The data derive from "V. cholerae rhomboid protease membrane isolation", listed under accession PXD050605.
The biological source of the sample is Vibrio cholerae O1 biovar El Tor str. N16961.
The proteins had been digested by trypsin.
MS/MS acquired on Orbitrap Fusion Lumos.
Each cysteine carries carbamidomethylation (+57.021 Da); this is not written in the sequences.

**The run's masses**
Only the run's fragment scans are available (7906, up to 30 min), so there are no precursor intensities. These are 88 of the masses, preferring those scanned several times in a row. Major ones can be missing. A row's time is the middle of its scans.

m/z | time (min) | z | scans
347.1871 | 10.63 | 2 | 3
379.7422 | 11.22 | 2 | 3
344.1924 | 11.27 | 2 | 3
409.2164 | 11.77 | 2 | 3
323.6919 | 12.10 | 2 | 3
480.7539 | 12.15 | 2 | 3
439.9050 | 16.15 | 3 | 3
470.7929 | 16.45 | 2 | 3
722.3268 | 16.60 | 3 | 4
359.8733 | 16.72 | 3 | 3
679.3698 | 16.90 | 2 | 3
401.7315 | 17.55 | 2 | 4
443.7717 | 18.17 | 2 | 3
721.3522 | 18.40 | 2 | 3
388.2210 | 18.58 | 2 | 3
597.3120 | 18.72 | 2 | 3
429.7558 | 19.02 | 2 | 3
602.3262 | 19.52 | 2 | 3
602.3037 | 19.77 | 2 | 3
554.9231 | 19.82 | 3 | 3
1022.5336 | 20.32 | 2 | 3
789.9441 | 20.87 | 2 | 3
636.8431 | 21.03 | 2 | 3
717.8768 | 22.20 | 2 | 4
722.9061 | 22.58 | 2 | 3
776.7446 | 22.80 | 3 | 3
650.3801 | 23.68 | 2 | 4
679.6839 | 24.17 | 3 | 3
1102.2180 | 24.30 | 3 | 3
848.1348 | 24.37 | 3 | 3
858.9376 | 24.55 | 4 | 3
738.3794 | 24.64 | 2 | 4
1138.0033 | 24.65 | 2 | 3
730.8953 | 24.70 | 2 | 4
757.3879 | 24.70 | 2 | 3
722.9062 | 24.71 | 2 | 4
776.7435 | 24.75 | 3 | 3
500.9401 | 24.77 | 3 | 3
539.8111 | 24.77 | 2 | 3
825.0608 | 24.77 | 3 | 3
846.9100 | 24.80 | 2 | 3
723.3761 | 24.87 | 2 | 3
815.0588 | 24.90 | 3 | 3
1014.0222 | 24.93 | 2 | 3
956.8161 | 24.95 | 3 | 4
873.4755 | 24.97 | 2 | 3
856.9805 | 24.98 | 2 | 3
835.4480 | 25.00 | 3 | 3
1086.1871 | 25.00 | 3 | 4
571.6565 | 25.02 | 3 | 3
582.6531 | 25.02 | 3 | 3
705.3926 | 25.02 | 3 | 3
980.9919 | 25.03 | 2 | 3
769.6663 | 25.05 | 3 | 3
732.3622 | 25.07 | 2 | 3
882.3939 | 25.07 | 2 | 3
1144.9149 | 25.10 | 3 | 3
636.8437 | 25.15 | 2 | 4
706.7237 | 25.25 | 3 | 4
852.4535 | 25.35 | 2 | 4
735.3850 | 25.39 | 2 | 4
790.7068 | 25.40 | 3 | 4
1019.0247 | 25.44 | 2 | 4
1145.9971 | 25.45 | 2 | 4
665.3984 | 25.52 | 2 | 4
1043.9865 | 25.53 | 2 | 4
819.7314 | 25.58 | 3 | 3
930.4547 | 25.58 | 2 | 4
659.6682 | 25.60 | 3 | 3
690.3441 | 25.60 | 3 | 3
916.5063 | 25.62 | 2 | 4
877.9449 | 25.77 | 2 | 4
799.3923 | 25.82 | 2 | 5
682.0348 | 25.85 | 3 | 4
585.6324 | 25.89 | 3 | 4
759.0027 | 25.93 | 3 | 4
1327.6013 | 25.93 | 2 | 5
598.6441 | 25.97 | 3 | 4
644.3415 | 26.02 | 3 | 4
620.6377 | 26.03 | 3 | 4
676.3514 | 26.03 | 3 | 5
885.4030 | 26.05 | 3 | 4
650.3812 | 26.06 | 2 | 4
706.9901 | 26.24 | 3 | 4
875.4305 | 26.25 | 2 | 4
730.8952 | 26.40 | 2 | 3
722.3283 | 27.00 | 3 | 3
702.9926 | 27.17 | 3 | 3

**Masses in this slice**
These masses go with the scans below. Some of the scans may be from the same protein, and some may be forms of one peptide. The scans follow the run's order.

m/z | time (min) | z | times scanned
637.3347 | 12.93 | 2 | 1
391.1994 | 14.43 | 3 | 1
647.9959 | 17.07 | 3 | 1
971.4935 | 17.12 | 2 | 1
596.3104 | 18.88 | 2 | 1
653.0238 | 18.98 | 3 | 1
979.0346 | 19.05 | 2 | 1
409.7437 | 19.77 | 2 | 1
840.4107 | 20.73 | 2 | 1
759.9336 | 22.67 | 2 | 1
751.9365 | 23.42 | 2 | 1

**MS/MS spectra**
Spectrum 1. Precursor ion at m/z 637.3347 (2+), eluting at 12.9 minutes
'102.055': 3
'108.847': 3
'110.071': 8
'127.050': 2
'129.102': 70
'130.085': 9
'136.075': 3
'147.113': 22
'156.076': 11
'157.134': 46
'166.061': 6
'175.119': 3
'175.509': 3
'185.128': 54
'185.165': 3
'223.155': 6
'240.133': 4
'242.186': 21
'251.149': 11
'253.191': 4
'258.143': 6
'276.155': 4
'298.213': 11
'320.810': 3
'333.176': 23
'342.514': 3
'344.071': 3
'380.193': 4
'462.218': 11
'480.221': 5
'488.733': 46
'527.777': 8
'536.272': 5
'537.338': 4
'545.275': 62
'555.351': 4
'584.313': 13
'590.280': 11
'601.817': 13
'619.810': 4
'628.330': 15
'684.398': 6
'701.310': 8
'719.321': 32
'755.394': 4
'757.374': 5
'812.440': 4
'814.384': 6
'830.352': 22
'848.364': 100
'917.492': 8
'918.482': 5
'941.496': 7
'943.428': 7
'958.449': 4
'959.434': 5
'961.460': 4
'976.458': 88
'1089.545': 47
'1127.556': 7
Peak identities: {"y1 +K": 147.113, "y2 +E": 276.155, "y3 +G": 333.176, "y4 +E": 462.218, "y5 +Q": 590.280, "y6 +E": 719.321, "y7 +E": 848.364, "y8 +K": 976.458, "y8++": 488.733, "y9 +L": 1089.545, "y9++": 545.275, "y10++ +L": 601.817, "b2 +AL": 185.128, "b3 +L": 298.213, "b5 +KE": 555.351, "b6 +E": 684.398, "b8 +QE": 941.496, "b10 +GE": 1127.556, "y1-H2O": 129.102, "y1-NH3": 130.085, "y2-H2O": 258.143, "y6-H2O": 701.310, "y7-H2O": 830.352, "y8-H2O": 958.449, "y8-NH3": 959.434, "y8-NH3++": 480.221, "y9-H2O++": 536.272, "b5-H2O": 537.338, "a2": 157.134, "precursor-H2O++": 628.330, "internal LK": 242.186, "imm E": 102.055}
Match: ALLKEEQEGEK
Estimated confidence: 99%
Other possibilities: n/a

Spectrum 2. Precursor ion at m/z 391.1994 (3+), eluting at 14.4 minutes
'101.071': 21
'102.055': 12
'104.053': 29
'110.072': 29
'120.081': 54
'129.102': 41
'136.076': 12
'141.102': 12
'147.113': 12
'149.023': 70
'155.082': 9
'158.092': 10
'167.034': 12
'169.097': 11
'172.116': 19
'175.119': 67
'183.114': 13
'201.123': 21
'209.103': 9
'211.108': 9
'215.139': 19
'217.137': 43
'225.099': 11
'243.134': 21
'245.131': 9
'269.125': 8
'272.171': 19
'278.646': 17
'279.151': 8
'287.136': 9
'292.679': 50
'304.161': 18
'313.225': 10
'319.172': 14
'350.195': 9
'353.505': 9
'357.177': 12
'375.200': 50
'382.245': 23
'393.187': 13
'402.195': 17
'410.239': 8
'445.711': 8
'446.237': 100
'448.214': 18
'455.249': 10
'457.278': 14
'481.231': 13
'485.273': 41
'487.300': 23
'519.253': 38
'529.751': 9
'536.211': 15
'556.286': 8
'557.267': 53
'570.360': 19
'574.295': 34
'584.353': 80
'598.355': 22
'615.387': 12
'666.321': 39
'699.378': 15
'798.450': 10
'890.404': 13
Peak identities: {"y1 +R": 175.119, "y3 +GS": 319.172, "y4 +E": 448.214, "y5 +A": 519.253, "y6 +F": 666.321, "y7++ +H": 402.195, "y8 +S": 890.404, "y8++": 445.711, "y9++ +A": 481.231, "y10++ +P": 529.751, "y10+++": 353.505, "y1-NH3": 158.092, "y7-H2O++": 393.187, "imm E": 102.055, "imm H": 110.072, "imm F": 120.081}
Match: LPASHFAEGSR
Estimated confidence: 99%
Other possibilities: n/a
Further peaks fit a co-eluting peptide: KIADGLQAAER/3 at m/z 391.22, with y2 304.161, b3 313.225, y3 375.200, y4 446.237, b5 485.273, y5 574.295, b6 598.355

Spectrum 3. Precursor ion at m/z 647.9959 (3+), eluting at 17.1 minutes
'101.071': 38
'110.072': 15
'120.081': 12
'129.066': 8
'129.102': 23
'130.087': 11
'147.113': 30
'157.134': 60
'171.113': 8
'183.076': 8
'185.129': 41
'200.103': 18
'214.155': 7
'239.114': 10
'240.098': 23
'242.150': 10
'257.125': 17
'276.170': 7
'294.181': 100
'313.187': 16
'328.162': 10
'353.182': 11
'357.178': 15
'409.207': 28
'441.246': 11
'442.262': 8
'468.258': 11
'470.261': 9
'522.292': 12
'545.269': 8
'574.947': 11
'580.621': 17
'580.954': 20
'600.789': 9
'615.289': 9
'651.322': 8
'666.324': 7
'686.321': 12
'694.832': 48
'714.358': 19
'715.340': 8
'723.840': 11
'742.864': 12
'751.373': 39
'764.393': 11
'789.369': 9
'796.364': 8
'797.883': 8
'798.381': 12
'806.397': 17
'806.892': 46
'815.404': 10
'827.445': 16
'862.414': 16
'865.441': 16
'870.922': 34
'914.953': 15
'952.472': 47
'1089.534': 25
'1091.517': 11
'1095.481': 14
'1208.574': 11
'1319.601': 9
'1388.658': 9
Peak identities: {"y1 +K": 147.113, "y2 +F": 294.181, "y3 +D": 409.207, "y4 +L": 522.292, "y6 +NQ": 764.393, "y7 +T": 865.441, "y8 +S": 952.472, "y9 +H": 1089.534, "y9++": 545.269, "y11++ +NQ": 666.324, "y12 +G": 1388.658, "y12++": 694.832, "y13++ +L": 751.373, "y14++ +Q": 815.404, "y16++ +AQ": 914.953, "b2 +LA": 185.129, "b3 +Q": 313.187, "b4 +Q": 441.246, "y1-H2O": 129.102, "y1-NH3": 130.087, "y2-H2O": 276.170, "y10-NH3++": 600.789, "y12-NH3++": 686.321, "y13-NH3++": 742.864, "y14-H2O++": 806.397, "y14-NH3++": 806.892, "y15-NH3++": 870.922, "a2": 157.134, "internal LG": 171.113, "internal AQ": 200.103, "internal QL-CO": 214.155, "internal QL": 242.150, "internal QQ": 257.125, "internal AQQ": 328.162, "internal QLD": 357.178, "imm Q": 101.071, "imm H": 110.072, "imm F": 120.081}
Match: LAQQLGNQHSTNQLDFK
Estimated confidence: 99%
Other possibilities: n/a

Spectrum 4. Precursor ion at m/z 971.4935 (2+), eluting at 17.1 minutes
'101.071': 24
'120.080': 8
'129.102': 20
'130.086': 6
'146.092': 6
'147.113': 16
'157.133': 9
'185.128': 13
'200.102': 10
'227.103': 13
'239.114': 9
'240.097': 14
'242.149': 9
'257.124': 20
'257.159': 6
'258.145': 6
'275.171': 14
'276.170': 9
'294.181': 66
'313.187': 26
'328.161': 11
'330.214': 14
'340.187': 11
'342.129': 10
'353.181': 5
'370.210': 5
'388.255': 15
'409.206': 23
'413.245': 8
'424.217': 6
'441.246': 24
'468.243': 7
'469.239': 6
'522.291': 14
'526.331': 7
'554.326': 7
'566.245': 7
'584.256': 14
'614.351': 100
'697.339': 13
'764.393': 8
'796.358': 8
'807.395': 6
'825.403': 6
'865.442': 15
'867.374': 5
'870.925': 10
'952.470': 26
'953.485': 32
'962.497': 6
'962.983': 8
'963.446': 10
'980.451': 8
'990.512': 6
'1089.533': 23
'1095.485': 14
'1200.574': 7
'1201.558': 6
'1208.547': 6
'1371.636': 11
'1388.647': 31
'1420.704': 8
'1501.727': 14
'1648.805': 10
Same neutral mass as scan 3, in a different charge state and at about the same time. The peaks in common include scan 3's y2, y3, y4, y6, y7, y8, y9 and y12.
Peak identities: {"y1 +K": 147.113, "y2 +F": 294.181, "y3 +D": 409.206, "y4 +L": 522.291, "y6 +NQ": 764.393, "y7 +T": 865.442, "y8 +S": 952.470, "y9 +H": 1089.533, "y12 +GNQ": 1388.647, "y13 +L": 1501.727, "b2 +LA": 185.128, "b3 +Q": 313.187, "b4 +Q": 441.246, "b5 +L": 554.326, "b9": 990.512, "b13": 1420.704, "b15 +LD": 1648.805, "y1-H2O": 129.102, "y1-NH3": 130.086, "y2-H2O": 276.170, "y10-NH3": 1200.574, "y12-NH3": 1371.636, "y15-NH3++": 870.925, "b4-NH3": 424.217, "a2": 157.133, "a5": 526.331, "precursor-NH3++": 962.983, "internal AQ": 200.102, "internal QL": 242.149, "internal QQ": 257.124, "internal AQQ": 328.161, "internal QQL": 370.210, "imm Q": 101.071, "imm F": 120.080}
Match: LAQQLGNQHSTNQLDFK
Estimated confidence: 99%
Other possibilities: n/a

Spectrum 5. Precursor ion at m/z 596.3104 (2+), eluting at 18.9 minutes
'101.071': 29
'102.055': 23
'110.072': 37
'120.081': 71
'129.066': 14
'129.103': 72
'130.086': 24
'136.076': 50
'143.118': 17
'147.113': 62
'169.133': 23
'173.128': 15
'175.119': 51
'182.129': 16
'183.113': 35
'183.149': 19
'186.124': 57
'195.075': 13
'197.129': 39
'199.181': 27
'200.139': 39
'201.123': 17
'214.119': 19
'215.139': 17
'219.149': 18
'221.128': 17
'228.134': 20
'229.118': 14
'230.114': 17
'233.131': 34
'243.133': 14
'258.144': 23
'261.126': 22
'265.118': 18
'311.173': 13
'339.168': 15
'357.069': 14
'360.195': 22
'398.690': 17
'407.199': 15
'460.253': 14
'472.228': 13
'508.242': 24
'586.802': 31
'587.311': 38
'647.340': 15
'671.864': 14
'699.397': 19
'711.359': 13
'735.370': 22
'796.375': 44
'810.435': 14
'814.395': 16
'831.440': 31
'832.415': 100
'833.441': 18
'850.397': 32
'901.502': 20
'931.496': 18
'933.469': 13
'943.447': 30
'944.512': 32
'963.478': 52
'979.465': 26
Peak identities: {"y1 +K": 147.113, "y3 +ME": 407.199, "y4 +T": 508.242, "y6 +NL": 735.370, "y7 +D": 850.397, "y8 +L": 963.478, "b2 +QV": 228.134, "y1-H2O": 129.103, "y1-NH3": 130.086, "y2-H2O": 258.144, "a1": 101.071, "a2": 200.139, "precursor-H2O++": 586.802, "imm E": 102.055}
Match: QVLDNLTMEK with an M+1 precursor
Estimated confidence: 90%
Other possibilities: n/a

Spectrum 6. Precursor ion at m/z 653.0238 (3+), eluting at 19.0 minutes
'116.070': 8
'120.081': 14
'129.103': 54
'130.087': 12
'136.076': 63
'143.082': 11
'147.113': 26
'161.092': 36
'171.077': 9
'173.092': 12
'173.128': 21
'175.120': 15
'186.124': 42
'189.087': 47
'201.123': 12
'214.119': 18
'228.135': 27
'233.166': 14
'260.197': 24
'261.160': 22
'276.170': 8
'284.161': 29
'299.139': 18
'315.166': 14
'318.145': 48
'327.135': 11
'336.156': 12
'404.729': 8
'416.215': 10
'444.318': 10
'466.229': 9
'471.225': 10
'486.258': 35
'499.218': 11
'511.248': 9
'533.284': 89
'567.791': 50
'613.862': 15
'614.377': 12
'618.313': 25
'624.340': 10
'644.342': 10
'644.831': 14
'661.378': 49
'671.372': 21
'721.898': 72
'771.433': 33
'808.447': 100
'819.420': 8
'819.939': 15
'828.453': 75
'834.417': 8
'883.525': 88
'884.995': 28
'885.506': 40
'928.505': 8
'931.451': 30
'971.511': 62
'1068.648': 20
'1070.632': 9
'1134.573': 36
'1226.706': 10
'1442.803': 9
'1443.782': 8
Peak identities: {"y1 +K": 147.113, "y2 +L": 260.197, "y4 +AL": 444.318, "y8": 883.525, "y10 +GK": 1068.648, "y12 +SA": 1226.706, "y12++": 613.862, "y13++ +D": 671.372, "y14++ +T": 721.898, "y15++ +V": 771.433, "y16++ +N": 828.453, "y17++ +I": 884.995, "y18++ +S": 928.505, "b2 +TS": 189.087, "b4 +IN": 416.215, "y1-H2O": 129.103, "y1-NH3": 130.087, "y16-NH3++": 819.939, "b2-H2O": 171.077, "b3-H2O": 284.161, "a2": 161.092, "internal SIN": 315.166, "internal PVNEA": 511.248, "internal PVNEAL": 624.340}
Match: TSINVTDSAGKPVNEALLK
Estimated confidence: 99%
Other possibilities: n/a

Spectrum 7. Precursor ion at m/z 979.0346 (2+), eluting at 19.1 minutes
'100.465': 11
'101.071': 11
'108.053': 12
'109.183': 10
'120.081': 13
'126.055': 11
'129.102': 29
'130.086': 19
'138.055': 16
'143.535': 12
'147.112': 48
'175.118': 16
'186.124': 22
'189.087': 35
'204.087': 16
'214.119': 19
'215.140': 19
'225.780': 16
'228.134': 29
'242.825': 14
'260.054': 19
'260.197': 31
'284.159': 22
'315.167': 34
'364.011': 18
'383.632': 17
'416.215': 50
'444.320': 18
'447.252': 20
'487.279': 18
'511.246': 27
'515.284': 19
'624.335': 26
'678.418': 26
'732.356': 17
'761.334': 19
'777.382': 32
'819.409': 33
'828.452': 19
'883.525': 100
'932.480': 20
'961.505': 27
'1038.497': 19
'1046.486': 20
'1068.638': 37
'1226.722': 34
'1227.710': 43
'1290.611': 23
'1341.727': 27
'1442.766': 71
The same neutral mass as scan 6, in a different charge state and at about the same time. The peaks in common include scan 6's b4, y1, y2, y4, y8, y10, y12 and y16++.
Peak identities: {"y1 +K": 147.112, "y2 +L": 260.197, "y4 +AL": 444.320, "y8": 883.525, "y10 +GK": 1068.638, "y12 +SA": 1226.722, "y13 +D": 1341.727, "y14 +T": 1442.766, "y16++ +NV": 828.452, "b2 +TS": 189.087, "b4 +IN": 416.215, "b5 +V": 515.284, "y1-H2O": 129.102, "y1-NH3": 130.086, "b3-H2O": 284.159, "internal GK": 186.124, "internal NV": 214.119, "internal IN": 228.134, "internal SIN": 315.167, "internal PVNEAL": 624.335}
Match: TSINVTDSAGKPVNEALLK
Estimated confidence: 99%
Other possibilities: n/a

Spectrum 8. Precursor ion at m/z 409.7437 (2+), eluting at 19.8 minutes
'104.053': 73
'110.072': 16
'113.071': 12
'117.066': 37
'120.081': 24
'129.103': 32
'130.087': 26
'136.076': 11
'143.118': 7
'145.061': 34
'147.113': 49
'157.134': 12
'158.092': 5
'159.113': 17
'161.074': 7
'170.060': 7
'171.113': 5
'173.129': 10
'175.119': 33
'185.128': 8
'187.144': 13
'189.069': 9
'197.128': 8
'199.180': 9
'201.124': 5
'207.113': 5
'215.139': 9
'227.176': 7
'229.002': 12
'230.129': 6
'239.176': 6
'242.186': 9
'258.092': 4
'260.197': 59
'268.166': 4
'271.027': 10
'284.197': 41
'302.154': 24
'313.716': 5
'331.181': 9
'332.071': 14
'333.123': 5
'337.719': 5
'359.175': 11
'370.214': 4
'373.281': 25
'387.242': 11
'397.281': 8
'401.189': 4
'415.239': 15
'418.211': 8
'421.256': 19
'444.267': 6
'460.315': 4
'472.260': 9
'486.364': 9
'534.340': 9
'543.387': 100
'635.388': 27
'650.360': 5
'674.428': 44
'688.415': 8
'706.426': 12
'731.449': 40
Peak identities: {"y1 +K": 147.113, "y2 +L": 260.197, "y3 +I": 373.281, "y4 +L": 486.364, "y5 +G": 543.387, "y6 +M": 674.428, "y6++": 337.719, "y7 +G": 731.449, "b2 +SG": 145.061, "b4 +MG": 333.123, "y1-H2O": 129.103, "y1-NH3": 130.087, "y2-H2O": 242.186, "b3-H2O": 258.092, "a2": 117.066, "internal GL-CO": 143.118, "internal GM-CO": 161.074, "internal GL": 171.113, "internal GM": 189.069, "internal LI-CO": 199.180, "internal LI": 227.176, "internal GLI": 284.197, "internal MGL": 302.154, "internal GMGL": 359.175, "internal GLIL": 397.281, "internal MGLI": 415.239, "imm M": 104.053}
Match: SGMGLILK
Estimated confidence: 99%
Other possibilities: n/a

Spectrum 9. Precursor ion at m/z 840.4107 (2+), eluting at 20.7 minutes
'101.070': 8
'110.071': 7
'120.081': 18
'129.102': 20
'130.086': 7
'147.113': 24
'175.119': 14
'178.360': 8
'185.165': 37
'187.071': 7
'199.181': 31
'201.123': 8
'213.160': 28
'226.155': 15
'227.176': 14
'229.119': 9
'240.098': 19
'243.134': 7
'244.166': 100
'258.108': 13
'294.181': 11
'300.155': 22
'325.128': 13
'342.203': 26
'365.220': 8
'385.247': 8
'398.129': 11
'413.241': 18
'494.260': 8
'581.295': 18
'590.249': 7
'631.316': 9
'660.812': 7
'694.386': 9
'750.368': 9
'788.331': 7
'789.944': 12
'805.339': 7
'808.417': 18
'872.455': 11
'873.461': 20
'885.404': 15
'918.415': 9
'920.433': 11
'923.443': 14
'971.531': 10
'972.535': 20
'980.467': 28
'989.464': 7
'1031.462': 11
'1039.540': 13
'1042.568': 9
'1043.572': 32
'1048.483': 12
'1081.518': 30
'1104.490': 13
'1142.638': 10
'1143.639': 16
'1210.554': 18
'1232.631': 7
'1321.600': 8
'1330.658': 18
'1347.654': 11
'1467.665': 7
Peak identities: {"y1 +K": 147.113, "y2 +F": 294.181, "y3 +A": 365.220, "y4 +E": 494.260, "y5 +S": 581.295, "y6 +L": 694.386, "y7 +N": 808.417, "y8 +D": 923.443, "y9 +G": 980.467, "y10 +T": 1081.518, "y11 +E": 1210.554, "y13 +EQ": 1467.665, "b2 +VL": 213.160, "b3 +E": 342.203, "y1-H2O": 129.102, "y1-NH3": 130.086, "y12-NH3": 1321.600, "y12-H2O++": 660.812, "a2": 185.165, "imm Q": 101.070, "imm F": 120.081}
Match: VLEQETGDNLSEAFK
Estimated confidence: 99%
Other possibilities: n/a
Further peaks fit a co-eluting peptide: FSDGEVAVQINENVR/2 at m/z 838.92, with y1 175.119, y5 631.316, y7 872.455, y8 971.531, y9 1042.568

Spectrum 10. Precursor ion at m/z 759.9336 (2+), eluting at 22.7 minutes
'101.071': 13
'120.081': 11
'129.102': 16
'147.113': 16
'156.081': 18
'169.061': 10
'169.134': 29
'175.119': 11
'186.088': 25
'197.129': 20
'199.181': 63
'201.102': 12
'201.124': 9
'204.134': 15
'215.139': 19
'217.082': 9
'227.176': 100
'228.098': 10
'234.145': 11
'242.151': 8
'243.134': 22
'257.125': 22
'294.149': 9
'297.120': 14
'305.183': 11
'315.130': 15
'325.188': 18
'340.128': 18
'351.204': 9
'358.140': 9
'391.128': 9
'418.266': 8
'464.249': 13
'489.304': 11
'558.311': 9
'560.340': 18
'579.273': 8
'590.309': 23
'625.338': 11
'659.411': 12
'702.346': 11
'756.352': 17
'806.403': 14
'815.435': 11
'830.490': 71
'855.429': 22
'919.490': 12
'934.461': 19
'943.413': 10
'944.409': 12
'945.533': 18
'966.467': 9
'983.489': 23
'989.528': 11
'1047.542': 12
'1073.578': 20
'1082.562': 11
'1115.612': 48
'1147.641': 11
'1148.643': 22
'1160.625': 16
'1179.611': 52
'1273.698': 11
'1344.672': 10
Peak identities: {"y1 +K": 147.113, "y2 +M[Oxidation]": 294.149, "y5 +FLA": 625.338, "y7 +TE": 855.429, "y8 +Q": 983.489, "y9 +V": 1082.562, "y10 +P": 1179.611, "y10++": 590.309, "b2 +IL": 227.176, "y1-H2O": 129.102, "y8-CH4SO": 919.490, "y8-NH3": 966.467, "y10-CH4SO": 1115.612, "y10-CH4SO++": 558.311, "a2": 199.181, "internal PVQ": 325.188, "internal PVQTEF": 702.346, "imm Q": 101.071, "imm F": 120.081}
Match: ILIPVQTEFLAM[Oxidation]K
Estimated confidence: 99%
Other possibilities: n/a

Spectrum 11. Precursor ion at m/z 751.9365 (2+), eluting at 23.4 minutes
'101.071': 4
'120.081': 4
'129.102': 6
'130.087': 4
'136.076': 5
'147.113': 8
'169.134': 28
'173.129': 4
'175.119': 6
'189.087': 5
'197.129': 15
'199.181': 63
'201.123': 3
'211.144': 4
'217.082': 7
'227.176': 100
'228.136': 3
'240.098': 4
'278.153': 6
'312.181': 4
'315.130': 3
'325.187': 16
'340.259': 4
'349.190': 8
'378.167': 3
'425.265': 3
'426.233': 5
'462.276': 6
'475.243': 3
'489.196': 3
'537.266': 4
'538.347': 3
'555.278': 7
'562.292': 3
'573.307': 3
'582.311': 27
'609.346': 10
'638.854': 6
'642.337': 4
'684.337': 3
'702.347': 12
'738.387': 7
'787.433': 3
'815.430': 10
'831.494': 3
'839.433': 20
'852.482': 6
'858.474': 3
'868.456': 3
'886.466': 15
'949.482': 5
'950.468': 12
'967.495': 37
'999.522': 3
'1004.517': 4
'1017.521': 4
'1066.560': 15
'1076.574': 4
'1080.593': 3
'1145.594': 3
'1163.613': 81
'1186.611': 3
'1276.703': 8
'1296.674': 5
Relative to scan 10, the neutral mass is about 15.99 Da lighter. Shared peaks include that scan's b2 and y1. Shifted by that mass: that scan's y2 to 278.153, y5 to 609.346, y7 to 839.433, y8 to 967.495, y9 to 1066.560.
Peak identities: {"y1 +K": 147.113, "y2 +M": 278.153, "y3 +A": 349.190, "y4 +L": 462.276, "y5 +F": 609.346, "y6 +E": 738.387, "y7 +T": 839.433, "y8 +Q": 967.495, "y9 +V": 1066.560, "y10 +P": 1163.613, "y10++": 582.311, "y11 +I": 1276.703, "y11++": 638.854, "b2 +IL": 227.176, "b3 +I": 340.259, "y1-H2O": 129.102, "y1-NH3": 130.087, "y8-H2O": 949.482, "y8-NH3": 950.468, "y8-H2O++": 475.243, "y10-H2O": 1145.594, "y10-H2O++": 573.307, "a2": 199.181, "internal PV-CO": 169.134, "internal PV": 197.129, "internal IP": 211.144, "internal VQ": 228.136, "internal PVQ": 325.187, "internal TEF": 378.167, "internal PVQT": 426.233, "internal PVQTE": 555.278, "internal PVQTEF": 702.347, "imm Q": 101.071, "imm F": 120.081}
Match: ILIPVQTEFLAMK
Estimated confidence: 99%
Other possibilities: n/a

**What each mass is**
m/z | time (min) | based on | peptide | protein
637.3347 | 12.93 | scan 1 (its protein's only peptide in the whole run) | ALLKEEQEGEK | Cytochrome c-type biogenesis protein (A0A085S3R3) (rests on one peptide)
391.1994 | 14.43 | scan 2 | LPASHFAEGSR | ParA family protein (Q9KQD9)
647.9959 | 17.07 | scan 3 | LAQQLGNQHSTNQLDFK | Cyclic nucleotide-binding domain-containing protein (Q9KV57)
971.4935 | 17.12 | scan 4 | LAQQLGNQHSTNQLDFK | Cyclic nucleotide-binding domain-containing protein (Q9KV57)
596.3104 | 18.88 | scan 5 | QVLDNLTMEK with an M+1 precursor | KRT9 of Homo sapiens (or a close relative), a contaminant
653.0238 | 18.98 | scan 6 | TSINVTDSAGKPVNEALLK | bamC
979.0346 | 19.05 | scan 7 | TSINVTDSAGKPVNEALLK | bamC
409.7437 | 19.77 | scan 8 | SGMGLILK | ParA family protein (Q9KQD9)
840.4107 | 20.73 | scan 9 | VLEQETGDNLSEAFK | Cyclic nucleotide-binding domain-containing protein (Q9KV57)
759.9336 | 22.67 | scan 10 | ILIPVQTEFLAM[Oxidation]K | ParA family protein (Q9KQD9)
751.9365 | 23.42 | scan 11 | ILIPVQTEFLAMK | ParA family protein (Q9KQD9)

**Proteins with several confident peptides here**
- Scans 2, 8, 10 and 11: 3 peptides of ParA family protein (VC_2061, Q9KQD9). These scans cover residues 105-112, 147-159 and 229-239 of its 258 residues.
- Scans 3, 4 and 9: 2 peptides of Cyclic nucleotide-binding domain-containing protein (VC_0300, Q9KV57). These scans cover residues 538-552 and 559-575 of its 607 residues.